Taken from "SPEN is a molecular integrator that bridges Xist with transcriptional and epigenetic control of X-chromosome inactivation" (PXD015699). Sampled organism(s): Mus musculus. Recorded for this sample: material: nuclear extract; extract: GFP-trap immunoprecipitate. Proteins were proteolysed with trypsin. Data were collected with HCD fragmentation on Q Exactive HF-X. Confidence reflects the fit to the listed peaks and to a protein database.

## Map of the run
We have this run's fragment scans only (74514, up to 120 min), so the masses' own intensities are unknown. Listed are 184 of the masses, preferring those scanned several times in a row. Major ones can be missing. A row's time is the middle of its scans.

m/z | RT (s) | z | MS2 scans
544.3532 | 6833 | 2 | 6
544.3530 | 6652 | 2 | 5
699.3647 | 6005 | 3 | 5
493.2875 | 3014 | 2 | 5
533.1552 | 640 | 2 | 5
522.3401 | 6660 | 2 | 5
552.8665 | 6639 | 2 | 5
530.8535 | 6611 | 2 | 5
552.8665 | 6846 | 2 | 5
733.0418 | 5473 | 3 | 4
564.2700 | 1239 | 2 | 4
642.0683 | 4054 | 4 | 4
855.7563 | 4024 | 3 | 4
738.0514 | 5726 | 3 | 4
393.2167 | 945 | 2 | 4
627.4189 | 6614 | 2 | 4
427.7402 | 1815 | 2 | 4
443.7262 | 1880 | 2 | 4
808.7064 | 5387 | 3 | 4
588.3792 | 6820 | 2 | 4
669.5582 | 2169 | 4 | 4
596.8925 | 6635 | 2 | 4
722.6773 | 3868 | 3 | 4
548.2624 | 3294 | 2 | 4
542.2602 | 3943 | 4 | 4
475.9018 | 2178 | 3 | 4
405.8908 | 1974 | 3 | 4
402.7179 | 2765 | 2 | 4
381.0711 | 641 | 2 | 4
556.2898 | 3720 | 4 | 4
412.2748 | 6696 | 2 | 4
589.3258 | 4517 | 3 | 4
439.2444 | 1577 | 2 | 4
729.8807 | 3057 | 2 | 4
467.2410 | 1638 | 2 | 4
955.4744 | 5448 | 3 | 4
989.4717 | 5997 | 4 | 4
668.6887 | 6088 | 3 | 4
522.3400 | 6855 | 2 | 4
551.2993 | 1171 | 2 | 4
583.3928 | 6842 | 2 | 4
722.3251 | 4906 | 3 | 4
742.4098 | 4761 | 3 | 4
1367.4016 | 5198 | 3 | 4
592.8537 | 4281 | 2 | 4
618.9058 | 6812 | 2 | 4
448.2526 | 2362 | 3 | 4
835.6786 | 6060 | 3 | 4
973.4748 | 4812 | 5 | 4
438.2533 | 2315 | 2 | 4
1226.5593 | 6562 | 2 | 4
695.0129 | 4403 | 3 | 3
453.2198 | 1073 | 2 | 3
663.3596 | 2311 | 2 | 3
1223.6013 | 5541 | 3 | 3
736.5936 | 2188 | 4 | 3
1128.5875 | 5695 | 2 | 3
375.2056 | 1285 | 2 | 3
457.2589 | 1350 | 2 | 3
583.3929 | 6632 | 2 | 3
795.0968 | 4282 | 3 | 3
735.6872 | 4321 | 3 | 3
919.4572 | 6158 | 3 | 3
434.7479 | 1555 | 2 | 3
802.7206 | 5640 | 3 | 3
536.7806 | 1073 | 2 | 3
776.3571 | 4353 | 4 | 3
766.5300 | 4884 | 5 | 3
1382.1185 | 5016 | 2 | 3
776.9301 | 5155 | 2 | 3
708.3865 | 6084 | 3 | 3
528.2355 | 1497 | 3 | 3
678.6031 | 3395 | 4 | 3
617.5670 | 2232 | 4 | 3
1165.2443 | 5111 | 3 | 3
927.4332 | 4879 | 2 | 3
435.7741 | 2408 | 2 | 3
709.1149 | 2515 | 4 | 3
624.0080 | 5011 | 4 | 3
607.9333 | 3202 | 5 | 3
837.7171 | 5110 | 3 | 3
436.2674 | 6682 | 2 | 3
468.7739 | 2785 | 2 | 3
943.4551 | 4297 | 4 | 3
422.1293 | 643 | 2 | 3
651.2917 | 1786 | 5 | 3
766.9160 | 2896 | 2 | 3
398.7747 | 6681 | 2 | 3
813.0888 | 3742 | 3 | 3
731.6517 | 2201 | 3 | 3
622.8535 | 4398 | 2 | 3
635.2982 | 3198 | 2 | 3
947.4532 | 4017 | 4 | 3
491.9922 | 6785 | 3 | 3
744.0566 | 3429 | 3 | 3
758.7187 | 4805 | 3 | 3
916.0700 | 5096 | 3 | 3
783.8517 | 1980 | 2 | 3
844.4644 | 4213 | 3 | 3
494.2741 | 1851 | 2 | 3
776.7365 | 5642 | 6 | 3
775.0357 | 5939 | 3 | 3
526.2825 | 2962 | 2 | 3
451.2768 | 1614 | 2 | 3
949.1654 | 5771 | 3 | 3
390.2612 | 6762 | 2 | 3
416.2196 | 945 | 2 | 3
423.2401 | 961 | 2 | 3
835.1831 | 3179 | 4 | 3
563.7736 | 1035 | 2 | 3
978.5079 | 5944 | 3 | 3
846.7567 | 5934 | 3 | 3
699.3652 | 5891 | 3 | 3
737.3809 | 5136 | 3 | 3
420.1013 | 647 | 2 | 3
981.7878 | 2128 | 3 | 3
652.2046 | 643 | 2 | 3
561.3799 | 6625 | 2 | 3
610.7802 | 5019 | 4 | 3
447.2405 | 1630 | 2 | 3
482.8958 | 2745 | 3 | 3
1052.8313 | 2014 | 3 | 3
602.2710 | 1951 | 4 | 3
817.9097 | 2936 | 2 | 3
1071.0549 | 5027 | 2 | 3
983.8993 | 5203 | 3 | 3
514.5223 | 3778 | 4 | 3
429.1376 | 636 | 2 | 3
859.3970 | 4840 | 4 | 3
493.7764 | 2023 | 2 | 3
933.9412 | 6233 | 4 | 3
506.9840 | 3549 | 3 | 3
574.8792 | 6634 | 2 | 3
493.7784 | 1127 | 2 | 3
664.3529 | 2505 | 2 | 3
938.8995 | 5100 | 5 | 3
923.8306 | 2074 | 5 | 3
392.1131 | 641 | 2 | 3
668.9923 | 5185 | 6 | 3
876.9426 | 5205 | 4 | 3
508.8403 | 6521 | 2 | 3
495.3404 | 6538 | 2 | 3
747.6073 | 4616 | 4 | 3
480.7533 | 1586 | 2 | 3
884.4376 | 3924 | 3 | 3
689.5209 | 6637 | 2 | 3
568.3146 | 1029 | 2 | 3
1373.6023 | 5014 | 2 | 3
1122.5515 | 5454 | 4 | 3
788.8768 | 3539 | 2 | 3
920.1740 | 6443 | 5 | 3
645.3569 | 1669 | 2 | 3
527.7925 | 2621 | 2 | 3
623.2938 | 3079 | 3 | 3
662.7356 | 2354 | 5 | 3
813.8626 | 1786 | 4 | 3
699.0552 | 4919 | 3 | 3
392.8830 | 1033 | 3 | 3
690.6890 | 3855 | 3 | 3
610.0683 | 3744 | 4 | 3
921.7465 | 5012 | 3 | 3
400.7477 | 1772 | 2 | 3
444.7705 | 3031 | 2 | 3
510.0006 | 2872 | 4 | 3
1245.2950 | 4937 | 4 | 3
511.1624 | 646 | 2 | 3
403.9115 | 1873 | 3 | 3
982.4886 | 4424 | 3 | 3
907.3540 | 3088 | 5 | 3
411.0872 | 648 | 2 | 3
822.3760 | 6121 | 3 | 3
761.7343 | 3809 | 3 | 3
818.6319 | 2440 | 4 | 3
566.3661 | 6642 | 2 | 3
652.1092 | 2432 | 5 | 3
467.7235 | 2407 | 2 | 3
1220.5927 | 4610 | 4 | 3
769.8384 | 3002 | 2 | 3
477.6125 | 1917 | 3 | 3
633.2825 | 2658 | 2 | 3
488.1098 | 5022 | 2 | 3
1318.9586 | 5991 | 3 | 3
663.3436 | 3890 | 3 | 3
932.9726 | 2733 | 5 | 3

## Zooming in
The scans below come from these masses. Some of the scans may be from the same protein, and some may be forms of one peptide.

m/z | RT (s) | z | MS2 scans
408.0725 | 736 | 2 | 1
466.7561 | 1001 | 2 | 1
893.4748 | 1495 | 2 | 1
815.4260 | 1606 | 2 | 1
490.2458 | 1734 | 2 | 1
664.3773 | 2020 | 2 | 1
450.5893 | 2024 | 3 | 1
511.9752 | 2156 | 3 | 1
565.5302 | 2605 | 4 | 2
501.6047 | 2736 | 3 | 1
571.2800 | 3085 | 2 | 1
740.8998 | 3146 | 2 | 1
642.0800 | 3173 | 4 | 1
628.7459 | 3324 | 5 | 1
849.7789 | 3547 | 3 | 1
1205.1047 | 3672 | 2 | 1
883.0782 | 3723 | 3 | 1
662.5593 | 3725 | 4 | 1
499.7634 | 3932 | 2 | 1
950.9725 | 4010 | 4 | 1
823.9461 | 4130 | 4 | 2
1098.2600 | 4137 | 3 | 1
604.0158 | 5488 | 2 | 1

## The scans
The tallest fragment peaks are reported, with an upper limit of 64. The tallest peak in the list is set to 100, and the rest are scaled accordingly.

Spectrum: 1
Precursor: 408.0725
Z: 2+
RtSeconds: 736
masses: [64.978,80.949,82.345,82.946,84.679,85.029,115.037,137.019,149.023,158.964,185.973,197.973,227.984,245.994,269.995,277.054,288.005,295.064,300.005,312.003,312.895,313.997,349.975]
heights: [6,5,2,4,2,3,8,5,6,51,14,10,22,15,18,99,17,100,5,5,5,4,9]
Fragment matches: -
Best candidate: no confident match

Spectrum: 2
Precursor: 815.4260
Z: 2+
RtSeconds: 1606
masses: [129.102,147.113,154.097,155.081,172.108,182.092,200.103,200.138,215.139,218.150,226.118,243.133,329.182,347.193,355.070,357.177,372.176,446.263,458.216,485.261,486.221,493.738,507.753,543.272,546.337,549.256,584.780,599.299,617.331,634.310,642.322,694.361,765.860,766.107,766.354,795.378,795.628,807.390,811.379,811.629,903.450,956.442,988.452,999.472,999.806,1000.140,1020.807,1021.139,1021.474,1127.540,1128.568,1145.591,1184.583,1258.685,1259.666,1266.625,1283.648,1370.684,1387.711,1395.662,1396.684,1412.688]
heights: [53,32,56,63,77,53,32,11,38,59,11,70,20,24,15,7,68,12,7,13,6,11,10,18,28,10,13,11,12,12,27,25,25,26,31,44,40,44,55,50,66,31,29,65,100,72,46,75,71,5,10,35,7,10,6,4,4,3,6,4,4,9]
Fragment matches: 147.113 y1, 218.150 y2, 347.193 y3, 446.263 y4, 617.331 y6, 903.450 y9, 1145.591 y11, 1258.685 y12, 1387.711 y13, 694.361 y13++, 243.133 b2, 372.176 b3, 485.261 b4, 599.299 b5, 1184.583 b11, 1283.648 b12, 642.322 b12++, 1412.688 b13, 129.102 y1-H2O, 200.138 y2-H2O, 329.182 y3-H2O, 543.272 y5-NH3, 357.177 y7-H2O++, 1128.568 y11-NH3, 1370.684 y13-NH3, 1266.625 b12-NH3, 1395.662 b13-NH3, 215.139 a2, 486.221 internal-EELN
Best candidate: IEELNKTANGNVEAK [0.99]
From: Metastasis-associated protein MTA2 (Mta2, Q9R190) (or a close relative)

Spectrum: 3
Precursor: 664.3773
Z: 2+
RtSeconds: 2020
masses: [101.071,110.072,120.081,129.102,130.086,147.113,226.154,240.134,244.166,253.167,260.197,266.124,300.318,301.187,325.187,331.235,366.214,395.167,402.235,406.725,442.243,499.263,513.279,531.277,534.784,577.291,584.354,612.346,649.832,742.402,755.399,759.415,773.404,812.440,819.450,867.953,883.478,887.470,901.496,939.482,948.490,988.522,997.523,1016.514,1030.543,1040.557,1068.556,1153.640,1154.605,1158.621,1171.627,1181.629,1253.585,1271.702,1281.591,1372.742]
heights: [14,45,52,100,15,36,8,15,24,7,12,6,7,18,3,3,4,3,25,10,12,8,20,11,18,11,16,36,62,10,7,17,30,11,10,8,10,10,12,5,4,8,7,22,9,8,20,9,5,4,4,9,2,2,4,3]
Fragment matches: 147.113 y1, 260.197 y2, 331.235 y3, 812.440 b7, 406.725 b7++, 883.478 b8, 442.243 b8++, 997.523 b9, 499.263 b9++, 1068.556 b10, 534.784 b10++, 129.102 y1-H2O, 130.086 y1-NH3, 1040.557 a10, 325.187 internal-PIN
Best candidate: RPYAPINANAIK [0.99]
From: Metastasis-associated protein MTA2 (Mta2, Q9R190)

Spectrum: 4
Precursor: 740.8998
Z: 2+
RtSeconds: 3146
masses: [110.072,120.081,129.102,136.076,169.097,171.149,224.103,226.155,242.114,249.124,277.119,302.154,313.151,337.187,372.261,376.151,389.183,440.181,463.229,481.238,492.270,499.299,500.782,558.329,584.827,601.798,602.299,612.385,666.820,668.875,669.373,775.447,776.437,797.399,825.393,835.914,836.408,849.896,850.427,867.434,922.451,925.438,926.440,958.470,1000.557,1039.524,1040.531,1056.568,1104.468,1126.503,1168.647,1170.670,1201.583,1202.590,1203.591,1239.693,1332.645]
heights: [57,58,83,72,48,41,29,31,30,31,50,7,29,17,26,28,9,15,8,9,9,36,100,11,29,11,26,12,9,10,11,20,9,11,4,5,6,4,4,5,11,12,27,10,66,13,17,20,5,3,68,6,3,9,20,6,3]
Fragment matches: 499.299 y5, 612.385 y6, 775.447 y7, 1000.557 y9, 500.782 y9++, 1168.647 y11, 584.827 y11++, 1239.693 y12, 668.875 y13++, 242.114 b3, 313.151 b4, 481.238 b6, 492.270 y9-NH3++, 224.103 b3-H2O, 463.229 b6-H2O, 169.097 internal-PA, 337.187 internal-PAPA, 389.183 internal-PQY, 136.076 Y immonium, 669.373 y13++ iso1
Best candidate: GSPAPAPQYLPVAGR [0.99]
From: Homologous recombination OB-fold protein (Hrob, Q32P12)

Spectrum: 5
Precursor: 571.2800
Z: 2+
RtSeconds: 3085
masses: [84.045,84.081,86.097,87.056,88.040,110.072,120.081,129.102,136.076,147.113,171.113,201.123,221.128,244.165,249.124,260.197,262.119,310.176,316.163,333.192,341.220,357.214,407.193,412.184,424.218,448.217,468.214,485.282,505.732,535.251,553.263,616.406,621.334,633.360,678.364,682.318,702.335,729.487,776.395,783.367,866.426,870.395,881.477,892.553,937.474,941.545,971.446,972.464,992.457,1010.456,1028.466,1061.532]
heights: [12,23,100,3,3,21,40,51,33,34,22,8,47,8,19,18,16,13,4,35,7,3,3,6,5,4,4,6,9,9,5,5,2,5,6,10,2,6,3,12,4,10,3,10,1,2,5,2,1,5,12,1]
Fragment matches: 147.113 y1, 333.192 y2, 448.217 y3, 535.251 y4, 682.318 y5, 783.367 y6, 870.395 y7, 971.446 y8, 1028.466 y9, 171.113 b2, 129.102 y1-H2O, 316.163 y2-NH3, 1010.456 y9-H2O, 505.732 y9-H2O++, 244.165 a3, 84.081 K-NH3 immonium, 86.097 L/I immonium, 88.040 D immonium, 120.081 F immonium
Best candidate: LGTSTFSDWK [0.99]
From: Little elongation complex subunit 1 (Ice1, E9Q286)
Probable co-eluting peptide: TFYLIKDIK [z=2] - 249.124 b2, 260.197 y2, 412.184 b3, 616.406 y5, 729.487 y6, 881.477 b7, 892.553 y7

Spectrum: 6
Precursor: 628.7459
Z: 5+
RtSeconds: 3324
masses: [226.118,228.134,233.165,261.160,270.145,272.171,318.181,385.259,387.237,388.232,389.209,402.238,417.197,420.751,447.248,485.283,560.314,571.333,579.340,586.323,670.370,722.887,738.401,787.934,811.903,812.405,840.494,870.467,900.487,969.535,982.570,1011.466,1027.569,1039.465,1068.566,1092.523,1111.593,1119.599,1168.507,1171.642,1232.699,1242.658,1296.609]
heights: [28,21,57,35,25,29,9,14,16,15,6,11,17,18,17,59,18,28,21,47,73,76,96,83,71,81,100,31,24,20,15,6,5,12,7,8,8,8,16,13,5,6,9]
Fragment matches: 272.171 y2, 385.259 y3, 1027.569 y9, 1171.642 y11, 586.323 y11++, 1242.658 y12, 670.370 y13++, 447.248 y13+++, 982.570 b9, 560.314 b10++, 1232.699 b11, 738.401 b13++, 787.934 b14++, 900.487 b16++, 1119.599 y21-H2O++
Best candidate: TLVLNRGEVHLNEVPQPASGEGTNIKLPR picked at isotope +1 [0.90]
From: Little elongation complex subunit 1 (Ice1, E9Q286)

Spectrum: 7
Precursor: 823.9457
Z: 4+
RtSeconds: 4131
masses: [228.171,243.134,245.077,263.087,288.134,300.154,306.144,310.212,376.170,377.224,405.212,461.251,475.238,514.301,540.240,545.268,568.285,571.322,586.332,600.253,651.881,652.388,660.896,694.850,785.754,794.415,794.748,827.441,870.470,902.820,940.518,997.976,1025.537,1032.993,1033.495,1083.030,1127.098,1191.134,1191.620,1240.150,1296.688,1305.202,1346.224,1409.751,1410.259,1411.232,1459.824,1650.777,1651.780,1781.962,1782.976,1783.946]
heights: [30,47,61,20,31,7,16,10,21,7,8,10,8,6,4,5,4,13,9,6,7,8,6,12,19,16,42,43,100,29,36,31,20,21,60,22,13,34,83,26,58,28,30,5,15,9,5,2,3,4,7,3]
Fragment matches: 263.087 y2, 376.170 y3, 475.238 y4, 228.171 b2, 1409.751 b27++, 245.077 y2-H2O, 652.388 b6-H2O, 377.224 b7-H2O++, 651.881 b12-NH3++, 1410.259 b27++ iso1
Best candidate: VKPTLMTVRPPVPLPASSHPASTNEPIVLED [0.60]
From: Metastasis-associated protein MTA2 (Mta2, Q9R190), if the peptide is right

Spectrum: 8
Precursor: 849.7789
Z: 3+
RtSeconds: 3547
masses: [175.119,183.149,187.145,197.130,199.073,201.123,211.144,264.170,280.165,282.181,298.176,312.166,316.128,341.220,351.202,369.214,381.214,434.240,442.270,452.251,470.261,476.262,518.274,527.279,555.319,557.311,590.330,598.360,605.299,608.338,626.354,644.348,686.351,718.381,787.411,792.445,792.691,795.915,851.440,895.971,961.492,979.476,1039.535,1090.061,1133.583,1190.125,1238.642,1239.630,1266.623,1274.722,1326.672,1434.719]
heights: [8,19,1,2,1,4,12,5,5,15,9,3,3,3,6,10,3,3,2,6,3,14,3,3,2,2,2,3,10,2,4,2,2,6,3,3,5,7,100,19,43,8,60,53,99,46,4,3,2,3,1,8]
Fragment matches: 175.119 y1, 518.274 y4, 605.299 y5, 718.381 y6, 979.476 y9, 1266.623 y12, 1434.719 y14, 795.915 y15++, 895.971 y17++, 961.492 y18++, 1039.535 y20++, 1090.061 y21++, 1133.583 y22++, 1190.125 y23++, 1238.642 y24++, 282.181 b3, 369.214 b4, 470.261 b5, 527.279 b6, 626.354 b7, 557.311 b11++, 787.411 y7-H2O, 264.170 b3-H2O, 351.202 b4-H2O, 452.251 b5-H2O, 608.338 b7-H2O, 341.220 a4, 598.360 a7, 183.149 internal-PL-CO, 201.123 internal-LS, 211.144 internal-PL, 280.165 internal-PLS-H2O, 298.176 internal-PLS
Best candidate: APLSTGVMSLRPASISSSSLSSQQR [0.99]
From: Homologous recombination OB-fold protein (Hrob, Q32P12)

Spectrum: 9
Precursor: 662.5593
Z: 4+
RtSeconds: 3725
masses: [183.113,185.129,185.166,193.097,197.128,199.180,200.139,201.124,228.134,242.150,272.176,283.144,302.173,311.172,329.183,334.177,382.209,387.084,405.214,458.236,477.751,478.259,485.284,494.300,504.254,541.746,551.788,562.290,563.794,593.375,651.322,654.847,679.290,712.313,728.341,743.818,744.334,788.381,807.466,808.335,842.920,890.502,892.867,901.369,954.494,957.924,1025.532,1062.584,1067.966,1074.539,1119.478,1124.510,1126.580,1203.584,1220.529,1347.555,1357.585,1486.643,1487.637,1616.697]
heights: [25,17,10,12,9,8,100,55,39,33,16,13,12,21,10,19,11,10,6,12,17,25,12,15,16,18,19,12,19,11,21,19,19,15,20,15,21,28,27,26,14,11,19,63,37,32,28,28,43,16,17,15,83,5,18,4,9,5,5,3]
Fragment matches: 504.254 y4, 651.322 y5, 788.381 y6, 1119.478 y9, 1220.529 y10, 1357.585 y11, 679.290 y11++, 1486.643 y12, 743.818 y12++, 808.335 y13++, 901.369 y14++, 957.924 y15++, 1067.966 y17++, 712.313 y17+++, 1124.510 y18++, 228.134 b2, 329.183 b3, 892.867 y14-NH3++, 311.172 b3-H2O, 382.209 b4-H2O, 200.139 a2, 185.129 internal-AI, 242.150 internal-AIG, 334.177 internal-IGY, 405.214 internal-AIGY, 1487.637 y12 iso1
Best candidate: NLTAIGYIWEEHTSEDHFQNSR [0.99]
From: Predicted gene 14444 (Gm14444, A2ARW3)

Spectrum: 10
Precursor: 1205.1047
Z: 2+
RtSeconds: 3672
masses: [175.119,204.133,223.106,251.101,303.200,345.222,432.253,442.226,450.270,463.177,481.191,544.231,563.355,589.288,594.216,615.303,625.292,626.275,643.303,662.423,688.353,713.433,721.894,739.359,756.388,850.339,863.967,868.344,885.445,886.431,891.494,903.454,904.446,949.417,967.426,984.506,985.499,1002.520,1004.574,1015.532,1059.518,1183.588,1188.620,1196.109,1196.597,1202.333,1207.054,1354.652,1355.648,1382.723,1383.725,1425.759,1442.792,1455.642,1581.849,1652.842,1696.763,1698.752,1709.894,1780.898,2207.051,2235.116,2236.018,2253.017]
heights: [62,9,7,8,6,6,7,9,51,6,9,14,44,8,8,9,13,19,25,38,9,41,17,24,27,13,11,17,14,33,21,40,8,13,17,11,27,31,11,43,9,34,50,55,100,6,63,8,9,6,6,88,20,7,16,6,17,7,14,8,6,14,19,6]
Fragment matches: 175.119 y1, 345.222 y3, 432.253 y4, 713.433 y7, 1442.792 y14, 721.894 y14++, 863.967 y18++, 1015.532 y21++, 251.101 b2, 481.191 b4, 868.344 b9, 967.426 b10, 1696.763 b17, 2235.116 b23, 1425.759 y14-NH3, 1581.849 y16-NH3, 1709.894 y18-NH3, 463.177 b4-H2O, 594.216 b5-H2O, 850.339 b9-H2O, 949.417 b10-H2O, 223.106 a2, 1196.109 p-H2O++, 1196.597 p-NH3++
Best candidate: SYETMAGAGVPFSANGRPLASGIR [0.90]
From: Metastasis-associated protein MTA2 (Mta2, Q9R190)

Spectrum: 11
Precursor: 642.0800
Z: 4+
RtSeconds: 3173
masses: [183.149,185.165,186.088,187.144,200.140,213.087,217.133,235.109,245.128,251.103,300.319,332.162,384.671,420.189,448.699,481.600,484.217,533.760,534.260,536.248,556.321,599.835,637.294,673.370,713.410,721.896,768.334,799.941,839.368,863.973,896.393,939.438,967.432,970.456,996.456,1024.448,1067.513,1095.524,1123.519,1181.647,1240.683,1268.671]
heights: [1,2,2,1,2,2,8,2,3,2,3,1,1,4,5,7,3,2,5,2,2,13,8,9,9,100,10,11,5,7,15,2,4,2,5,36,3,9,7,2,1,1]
Relative to scan 10, the neutral mass is about 156.10 Da heavier. Recurring here: that scan's y14++ and y18++. Moved by the same mass: that scan's b4 to 637.294 (b5 here), b9 to 1024.448 (b10 here), b10 to 1123.519 (b11 here).
Fragment matches: 556.321 y11++, 599.835 y12++, 673.370 y13++, 721.896 y14++, 481.600 y14+++, 799.941 y16++, 863.973 y18++, 536.248 b4, 637.294 b5, 768.334 b6, 384.671 b6++, 839.368 b7, 420.189 b7++, 896.393 b8, 448.699 b8++, 967.432 b9, 484.217 b9++, 1024.448 b10, 1123.519 b11, 1181.647 y12-NH3, 939.438 a9, 996.456 a10, 1095.524 a11, 186.088 internal-AN, 217.133 internal-PF-CO, 235.109 internal-FS, 245.128 internal-PF, 251.103 internal-SY, 332.162 internal-PFS
Best candidate: RSYETMAGAGVPFSANGRPLASGIR [0.99]
From: Metastasis-associated protein MTA2 (Mta2, Q9R190)

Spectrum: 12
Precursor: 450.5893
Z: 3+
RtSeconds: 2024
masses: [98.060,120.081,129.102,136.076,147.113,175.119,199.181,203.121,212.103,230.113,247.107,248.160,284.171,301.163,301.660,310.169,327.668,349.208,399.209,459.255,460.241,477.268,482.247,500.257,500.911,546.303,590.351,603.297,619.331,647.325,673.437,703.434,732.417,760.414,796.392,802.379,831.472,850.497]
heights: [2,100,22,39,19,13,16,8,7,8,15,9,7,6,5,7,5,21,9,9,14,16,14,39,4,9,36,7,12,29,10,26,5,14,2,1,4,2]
Fragment matches: 147.113 y1, 248.160 y2, 349.208 y3, 477.268 y4, 590.351 y5, 703.434 y6, 850.497 y7, 399.209 b3, 500.257 b4, 647.325 b5, 760.414 b6, 129.102 y1-H2O, 459.255 y4-H2O, 460.241 y4-NH3, 482.247 b4-H2O, 619.331 a5, 732.417 a6, 212.103 internal-QT-H2O, 230.113 internal-QT, 120.081 F immonium
Best candidate: NRQTFLLQTTK [0.99]
From: Metastasis-associated protein MTA2 (Mta2, Q9R190)

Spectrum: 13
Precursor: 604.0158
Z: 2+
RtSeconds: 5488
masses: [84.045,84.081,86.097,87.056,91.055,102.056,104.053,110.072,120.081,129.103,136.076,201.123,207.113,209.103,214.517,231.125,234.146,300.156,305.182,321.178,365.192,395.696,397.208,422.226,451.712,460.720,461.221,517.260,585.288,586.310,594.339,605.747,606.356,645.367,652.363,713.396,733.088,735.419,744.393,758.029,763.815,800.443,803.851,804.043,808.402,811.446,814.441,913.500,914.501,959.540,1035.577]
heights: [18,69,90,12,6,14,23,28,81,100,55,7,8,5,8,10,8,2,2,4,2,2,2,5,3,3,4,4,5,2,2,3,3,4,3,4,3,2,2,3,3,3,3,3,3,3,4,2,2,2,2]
Fragment matches: -
Best candidate: no confident match

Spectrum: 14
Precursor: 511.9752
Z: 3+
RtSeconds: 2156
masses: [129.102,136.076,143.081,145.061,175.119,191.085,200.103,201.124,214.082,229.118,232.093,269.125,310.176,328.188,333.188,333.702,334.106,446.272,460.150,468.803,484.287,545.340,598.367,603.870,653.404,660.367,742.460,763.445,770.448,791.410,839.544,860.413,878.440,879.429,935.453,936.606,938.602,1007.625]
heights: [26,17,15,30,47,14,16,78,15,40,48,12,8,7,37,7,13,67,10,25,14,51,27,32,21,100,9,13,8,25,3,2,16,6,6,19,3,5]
Fragment matches: 175.119 y1, 598.367 y5, 839.544 y7, 936.606 y8, 468.803 y8++, 603.870 y11++, 653.404 y12++, 229.118 b2, 328.188 b3, 484.287 y4-NH3, 310.176 b3-H2O, 201.124 a2
Best candidate: DLVAQAPLKPKTPR [0.99]
From: Metastasis-associated protein MTA2 (Mta2, Q9R190)

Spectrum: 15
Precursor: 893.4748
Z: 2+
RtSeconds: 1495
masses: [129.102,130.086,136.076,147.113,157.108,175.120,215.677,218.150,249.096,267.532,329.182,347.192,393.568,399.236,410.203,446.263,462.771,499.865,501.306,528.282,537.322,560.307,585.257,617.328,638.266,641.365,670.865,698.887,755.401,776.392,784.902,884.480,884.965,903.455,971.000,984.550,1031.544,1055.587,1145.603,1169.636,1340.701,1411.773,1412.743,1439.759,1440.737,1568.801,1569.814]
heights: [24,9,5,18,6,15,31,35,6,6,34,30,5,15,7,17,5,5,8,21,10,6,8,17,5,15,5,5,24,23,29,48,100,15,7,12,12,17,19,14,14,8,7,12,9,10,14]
Against scan 2, this peptide measures about 156.10 Da heavier. Shared peaks include that scan's y1, y2, y3, y4, y6, y9 and y11. Shifted by that mass: that scan's b2 to 399.236 (b3 here), b3 to 528.282 (b4 here), b4 to 641.365 (b5 here), b5 to 755.401 (b6 here), b11 to 1340.701 (b12 here).
Fragment matches: 147.113 y1, 218.150 y2, 347.192 y3, 446.263 y4, 560.307 y5, 617.328 y6, 903.455 y9, 1031.544 y10, 1145.603 y11, 399.236 b3, 528.282 b4, 641.365 b5, 755.401 b6, 984.550 b8, 1055.587 b9, 1169.636 b10, 1340.701 b12, 1439.759 b13, 1568.801 b14, 784.902 b14++, 129.102 y1-H2O, 130.086 y1-NH3, 329.182 y3-H2O, 776.392 b14-NH3++, 1411.773 a13, 884.480 p-H2O++, 884.965 p-NH3++, 1569.814 b14 iso1
Best candidate: RIEELNKTANGNVEAK [0.99]
From: Metastasis-associated protein MTA2 (Mta2, Q9R190) (or a close relative)

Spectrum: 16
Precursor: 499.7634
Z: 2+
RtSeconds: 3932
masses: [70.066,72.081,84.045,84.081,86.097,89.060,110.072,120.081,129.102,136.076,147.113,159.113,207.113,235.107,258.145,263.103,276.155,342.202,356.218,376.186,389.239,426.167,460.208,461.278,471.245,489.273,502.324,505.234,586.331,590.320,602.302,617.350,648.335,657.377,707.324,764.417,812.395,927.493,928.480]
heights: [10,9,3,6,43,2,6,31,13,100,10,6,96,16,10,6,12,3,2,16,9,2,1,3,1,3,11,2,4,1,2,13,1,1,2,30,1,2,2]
Fragment matches: 147.113 y1, 276.155 y2, 389.239 y3, 502.324 y4, 617.350 y5, 764.417 y6, 235.107 b2, 129.102 y1-H2O, 258.145 y2-H2O, 207.113 a2, 263.103 internal-FD, 342.202 internal-DLL, 356.218 internal-LLE, 376.186 internal-FDL, 426.167 internal-YFD, 471.245 internal-DLLE, 489.273 internal-FDLL, 84.045 E-H2O immonium, 84.081 K-NH3 immonium, 86.097 L/I immonium, 120.081 F immonium, 136.076 Y immonium
Best candidate: AYFDLLEK [0.99]
From: Little elongation complex subunit 1 (Ice1, E9Q286)

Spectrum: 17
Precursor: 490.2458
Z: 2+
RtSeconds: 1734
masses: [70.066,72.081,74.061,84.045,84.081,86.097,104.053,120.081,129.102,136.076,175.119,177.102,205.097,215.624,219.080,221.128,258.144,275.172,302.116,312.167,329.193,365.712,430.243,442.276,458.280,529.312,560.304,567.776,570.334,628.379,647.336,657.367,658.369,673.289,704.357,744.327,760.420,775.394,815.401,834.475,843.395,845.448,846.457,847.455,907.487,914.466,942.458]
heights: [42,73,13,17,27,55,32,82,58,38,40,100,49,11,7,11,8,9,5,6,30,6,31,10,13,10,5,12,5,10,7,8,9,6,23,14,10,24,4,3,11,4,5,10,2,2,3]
Fragment matches: 275.172 y2, 560.304 y5, 647.336 y6, 704.357 y7, 775.394 y8, 205.097 b2, 129.102 y1-H2O, 258.144 y2-NH3, 177.102 a2, 84.045 Q-NH3 immonium, 84.081 K-NH3 immonium, 86.097 L/I immonium, 120.081 F immonium
Best candidate: GFAGSGDLQK [0.99]
From: Predicted gene 14444 (Gm14444, A2ARW3)
Probable co-eluting peptide: RNEESGAVVVPGTR [z=3] - 175.119 y1, 430.243 y4, 529.312 y5, 628.379 y6, 673.289 b6, 744.327 b7, 843.395 b8, 942.458 b9

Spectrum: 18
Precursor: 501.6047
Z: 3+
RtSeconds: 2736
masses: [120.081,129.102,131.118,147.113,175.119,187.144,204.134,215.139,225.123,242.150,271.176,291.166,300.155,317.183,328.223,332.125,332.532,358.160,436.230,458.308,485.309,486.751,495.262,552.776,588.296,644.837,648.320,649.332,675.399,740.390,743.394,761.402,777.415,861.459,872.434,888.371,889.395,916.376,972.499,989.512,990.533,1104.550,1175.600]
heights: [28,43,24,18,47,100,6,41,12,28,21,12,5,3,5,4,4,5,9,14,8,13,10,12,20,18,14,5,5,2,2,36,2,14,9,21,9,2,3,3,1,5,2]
Fragment matches: 147.113 y1, 675.399 y6, 861.459 y8, 989.512 y9, 495.262 y9++, 1104.550 y10, 552.776 y10++, 588.296 y11++, 644.837 y12++, 215.139 b2, 328.223 b3, 129.102 y1-H2O, 972.499 y9-NH3, 486.751 y9-NH3++, 187.144 a2, 300.155 internal-LAD
Best candidate: TLLADQGEIRVGCK [0.99]
From: Metastasis-associated protein MTA2 (Mta2, Q9R190)

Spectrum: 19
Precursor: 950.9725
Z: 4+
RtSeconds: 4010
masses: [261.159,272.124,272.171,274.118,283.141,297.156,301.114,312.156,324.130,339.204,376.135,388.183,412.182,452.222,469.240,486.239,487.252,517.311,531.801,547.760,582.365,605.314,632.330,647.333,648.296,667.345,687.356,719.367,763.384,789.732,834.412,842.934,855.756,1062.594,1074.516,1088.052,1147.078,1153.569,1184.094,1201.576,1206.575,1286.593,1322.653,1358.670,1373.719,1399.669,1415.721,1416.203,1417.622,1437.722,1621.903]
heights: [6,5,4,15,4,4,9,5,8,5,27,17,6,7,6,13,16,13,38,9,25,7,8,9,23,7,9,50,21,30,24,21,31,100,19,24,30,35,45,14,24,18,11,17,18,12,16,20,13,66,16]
Fragment matches: 517.311 y4, 632.330 y5, 763.384 y6, 834.412 y7, 486.239 y8++, 1088.052 y20++, 1153.569 y21++, 1358.670 b13
Best candidate: ALDCSSSIRQPSLHMSAAAASRDITLFHAMDTLQR [0.60]
From: Metastasis-associated protein MTA2 (Mta2, Q9R190), if the peptide is right

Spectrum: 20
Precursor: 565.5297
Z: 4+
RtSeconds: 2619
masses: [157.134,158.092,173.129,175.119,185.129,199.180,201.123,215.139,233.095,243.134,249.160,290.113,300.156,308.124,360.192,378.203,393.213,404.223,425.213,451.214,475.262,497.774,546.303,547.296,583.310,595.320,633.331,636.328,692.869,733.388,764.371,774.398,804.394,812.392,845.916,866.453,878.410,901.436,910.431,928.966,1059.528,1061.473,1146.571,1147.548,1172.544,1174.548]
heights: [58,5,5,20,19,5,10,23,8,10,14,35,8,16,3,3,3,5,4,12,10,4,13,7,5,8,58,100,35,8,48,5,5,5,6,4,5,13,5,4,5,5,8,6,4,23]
Fragment matches: 175.119 y1, 404.223 y4, 475.262 y5, 546.303 y6, 633.331 y7, 764.371 y8, 901.436 y9, 451.214 y9++, 928.966 y18++, 185.129 b2, 300.156 b3, 158.092 y1-NH3, 157.134 a2, 173.129 internal-SI-CO, 201.123 internal-SI
Best candidate: ALDCSSSIRQPSLHMSAAAASR [0.90]
From: Metastasis-associated protein MTA2 (Mta2, Q9R190)

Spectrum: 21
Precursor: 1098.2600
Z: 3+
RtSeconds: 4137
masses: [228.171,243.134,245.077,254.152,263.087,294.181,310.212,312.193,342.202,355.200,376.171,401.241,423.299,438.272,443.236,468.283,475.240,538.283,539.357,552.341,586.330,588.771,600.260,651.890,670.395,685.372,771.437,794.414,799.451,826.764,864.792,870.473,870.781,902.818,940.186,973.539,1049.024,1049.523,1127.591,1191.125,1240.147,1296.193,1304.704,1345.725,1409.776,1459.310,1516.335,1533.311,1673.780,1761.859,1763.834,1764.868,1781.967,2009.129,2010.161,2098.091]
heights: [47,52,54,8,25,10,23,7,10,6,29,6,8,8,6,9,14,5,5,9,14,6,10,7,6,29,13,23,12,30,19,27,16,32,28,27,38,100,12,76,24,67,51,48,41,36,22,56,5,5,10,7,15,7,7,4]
Fragment matches: 263.087 y2, 376.171 y3, 475.240 y4, 685.372 y6, 1763.834 y17, 1533.311 y29++, 228.171 b2, 539.357 b5, 670.395 b6, 771.437 b7, 2009.129 b19, 1304.704 b25++, 1409.776 b27++, 1459.310 b28++, 245.077 y2-H2O, 651.890 b12-NH3++, 1296.193 b25-NH3++, 294.181 internal-PPV, 310.212 internal-VPL, 312.193 internal-PTL, 342.202 internal-VLE, 423.299 internal-PIVL, 552.341 internal-PIVLE, 600.260 internal-PASTNE
Best candidate: VKPTLMTVRPPVPLPASSHPASTNEPIVLED [0.90]
From: Metastasis-associated protein MTA2 (Mta2, Q9R190)

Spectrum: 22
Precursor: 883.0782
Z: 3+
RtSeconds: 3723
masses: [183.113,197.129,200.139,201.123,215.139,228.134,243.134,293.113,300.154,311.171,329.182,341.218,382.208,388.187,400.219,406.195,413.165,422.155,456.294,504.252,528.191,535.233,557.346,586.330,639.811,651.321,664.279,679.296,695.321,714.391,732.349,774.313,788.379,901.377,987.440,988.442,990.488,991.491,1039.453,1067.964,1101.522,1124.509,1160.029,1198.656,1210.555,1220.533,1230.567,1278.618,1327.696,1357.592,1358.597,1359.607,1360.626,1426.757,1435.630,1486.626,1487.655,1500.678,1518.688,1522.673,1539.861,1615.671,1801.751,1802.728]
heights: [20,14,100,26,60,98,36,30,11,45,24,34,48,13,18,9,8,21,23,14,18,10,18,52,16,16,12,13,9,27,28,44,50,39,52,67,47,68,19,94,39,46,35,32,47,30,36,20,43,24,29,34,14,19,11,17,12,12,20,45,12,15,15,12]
Same neutral mass as scan 9, in a different charge state and at about the same time. Shared peaks include scan 9's y6, y10, y11, y11++, y12, y14++, y17++ and y18++.
Fragment matches: 504.252 y4, 651.321 y5, 788.379 y6, 1220.533 y10, 1357.592 y11, 679.296 y11++, 1486.626 y12, 1615.671 y13, 1801.751 y14, 901.377 y14++, 1039.453 y16++, 1067.964 y17++, 1124.509 y18++, 1160.029 y19++, 1210.555 y20++, 228.134 b2, 329.182 b3, 400.219 b4, 311.171 b3-H2O, 382.208 b4-H2O, 200.139 a2, 197.129 internal-LT-H2O, 215.139 internal-LT, 1358.597 y11 iso1, 1359.607 y11 iso2
Best candidate: NLTAIGYIWEEHTSEDHFQNSR [0.99]
From: Predicted gene 14444 (Gm14444, A2ARW3)

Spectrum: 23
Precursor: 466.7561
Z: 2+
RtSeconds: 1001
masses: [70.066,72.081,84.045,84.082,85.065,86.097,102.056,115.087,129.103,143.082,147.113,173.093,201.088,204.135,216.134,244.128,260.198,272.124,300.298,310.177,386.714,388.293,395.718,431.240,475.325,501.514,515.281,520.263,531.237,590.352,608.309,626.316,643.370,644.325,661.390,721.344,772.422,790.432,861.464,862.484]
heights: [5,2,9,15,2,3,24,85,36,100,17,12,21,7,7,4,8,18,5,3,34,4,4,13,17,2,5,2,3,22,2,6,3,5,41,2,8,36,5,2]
Fragment matches: 147.113 y1, 260.198 y2, 388.293 y3, 475.325 y4, 590.352 y5, 661.390 y6, 790.432 y7, 395.718 y7++, 861.464 y8, 431.240 y8++, 143.082 b2, 272.124 b3, 129.103 y1-H2O, 772.422 y7-H2O, 386.714 y7-H2O++, 115.087 a2, 244.128 a3, 173.093 internal-AE-CO, 201.088 internal-AE, 216.134 internal-SK, 84.045 E-H2O immonium, 84.082 K-NH3 immonium, 86.097 L/I immonium, 102.056 E immonium
Best candidate: AAEADSKLK [0.99]
From: Metastasis-associated protein MTA2 (Mta2, Q9R190)

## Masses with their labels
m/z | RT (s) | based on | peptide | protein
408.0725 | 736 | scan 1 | not assigned | -
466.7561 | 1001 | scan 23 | AAEADSKLK | Mta2
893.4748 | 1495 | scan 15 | RIEELNKTANGNVEAK | Mta2 (or a close relative)
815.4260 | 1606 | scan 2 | IEELNKTANGNVEAK | Mta2 (or a close relative)
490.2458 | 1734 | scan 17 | GFAGSGDLQK | Predicted gene 14444 (A2ARW3)
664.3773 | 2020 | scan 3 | RPYAPINANAIK | Mta2
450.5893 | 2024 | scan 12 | NRQTFLLQTTK | Mta2
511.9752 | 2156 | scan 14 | DLVAQAPLKPKTPR | Mta2
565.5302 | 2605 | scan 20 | ALDCSSSIRQPSLHMSAAAASR | Mta2
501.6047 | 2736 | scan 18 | TLLADQGEIRVGCK | Mta2
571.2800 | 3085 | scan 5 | LGTSTFSDWK | Ice1
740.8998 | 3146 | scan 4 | GSPAPAPQYLPVAGR | Hrob
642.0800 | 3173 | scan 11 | RSYETMAGAGVPFSANGRPLASGIR | Mta2
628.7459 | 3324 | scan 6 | TLVLNRGEVHLNEVPQPASGEGTNIKLPR picked at isotope +1 | Ice1
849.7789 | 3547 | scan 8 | APLSTGVMSLRPASISSSSLSSQQR | Hrob
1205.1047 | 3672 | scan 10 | SYETMAGAGVPFSANGRPLASGIR | Mta2
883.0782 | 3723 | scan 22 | NLTAIGYIWEEHTSEDHFQNSR | Predicted gene 14444 (A2ARW3)
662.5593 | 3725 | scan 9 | NLTAIGYIWEEHTSEDHFQNSR | Predicted gene 14444 (A2ARW3)
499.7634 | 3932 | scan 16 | AYFDLLEK | Ice1
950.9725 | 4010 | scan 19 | ALDCSSSIRQPSLHMSAAAASRDITLFHAMDTLQR (uncertain) | Mta2, if the peptide is right
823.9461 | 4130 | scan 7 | VKPTLMTVRPPVPLPASSHPASTNEPIVLED (uncertain) | Mta2, if the peptide is right
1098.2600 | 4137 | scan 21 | VKPTLMTVRPPVPLPASSHPASTNEPIVLED | Mta2
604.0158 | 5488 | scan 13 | not assigned | -

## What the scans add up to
- Scans 2, 3, 10, 11, 12, 14, 15, 18, 20, 21 and 23: 11 peptides of Metastasis-associated protein MTA2 (Mta2, Q9R190). These scans cover residues 26-41, 139-152, 206-227, 324-332, 450-460, 481-492, 523-536, 560-584 and 638-668 of its 668 residues. 2 of the peptides could also come from a close relative. Scans 7 and 19 may belong here too.
- Scans 4 and 8: 2 peptides of Homologous recombination OB-fold protein (Hrob, Q32P12). These scans cover residues 87-111 and 241-255 of its 615 residues.
- Scans 5, 6 and 16: 3 peptides of Little elongation complex subunit 1 (Ice1, E9Q286). These scans cover residues 398-405, 681-690 and 1535-1563 of its 2241 residues.
- Scans 9, 17 and 22: 2 peptides of Predicted gene 14444 (Gm14444, A2ARW3). These scans cover residues 39-60 and 279-288 of its 426 residues.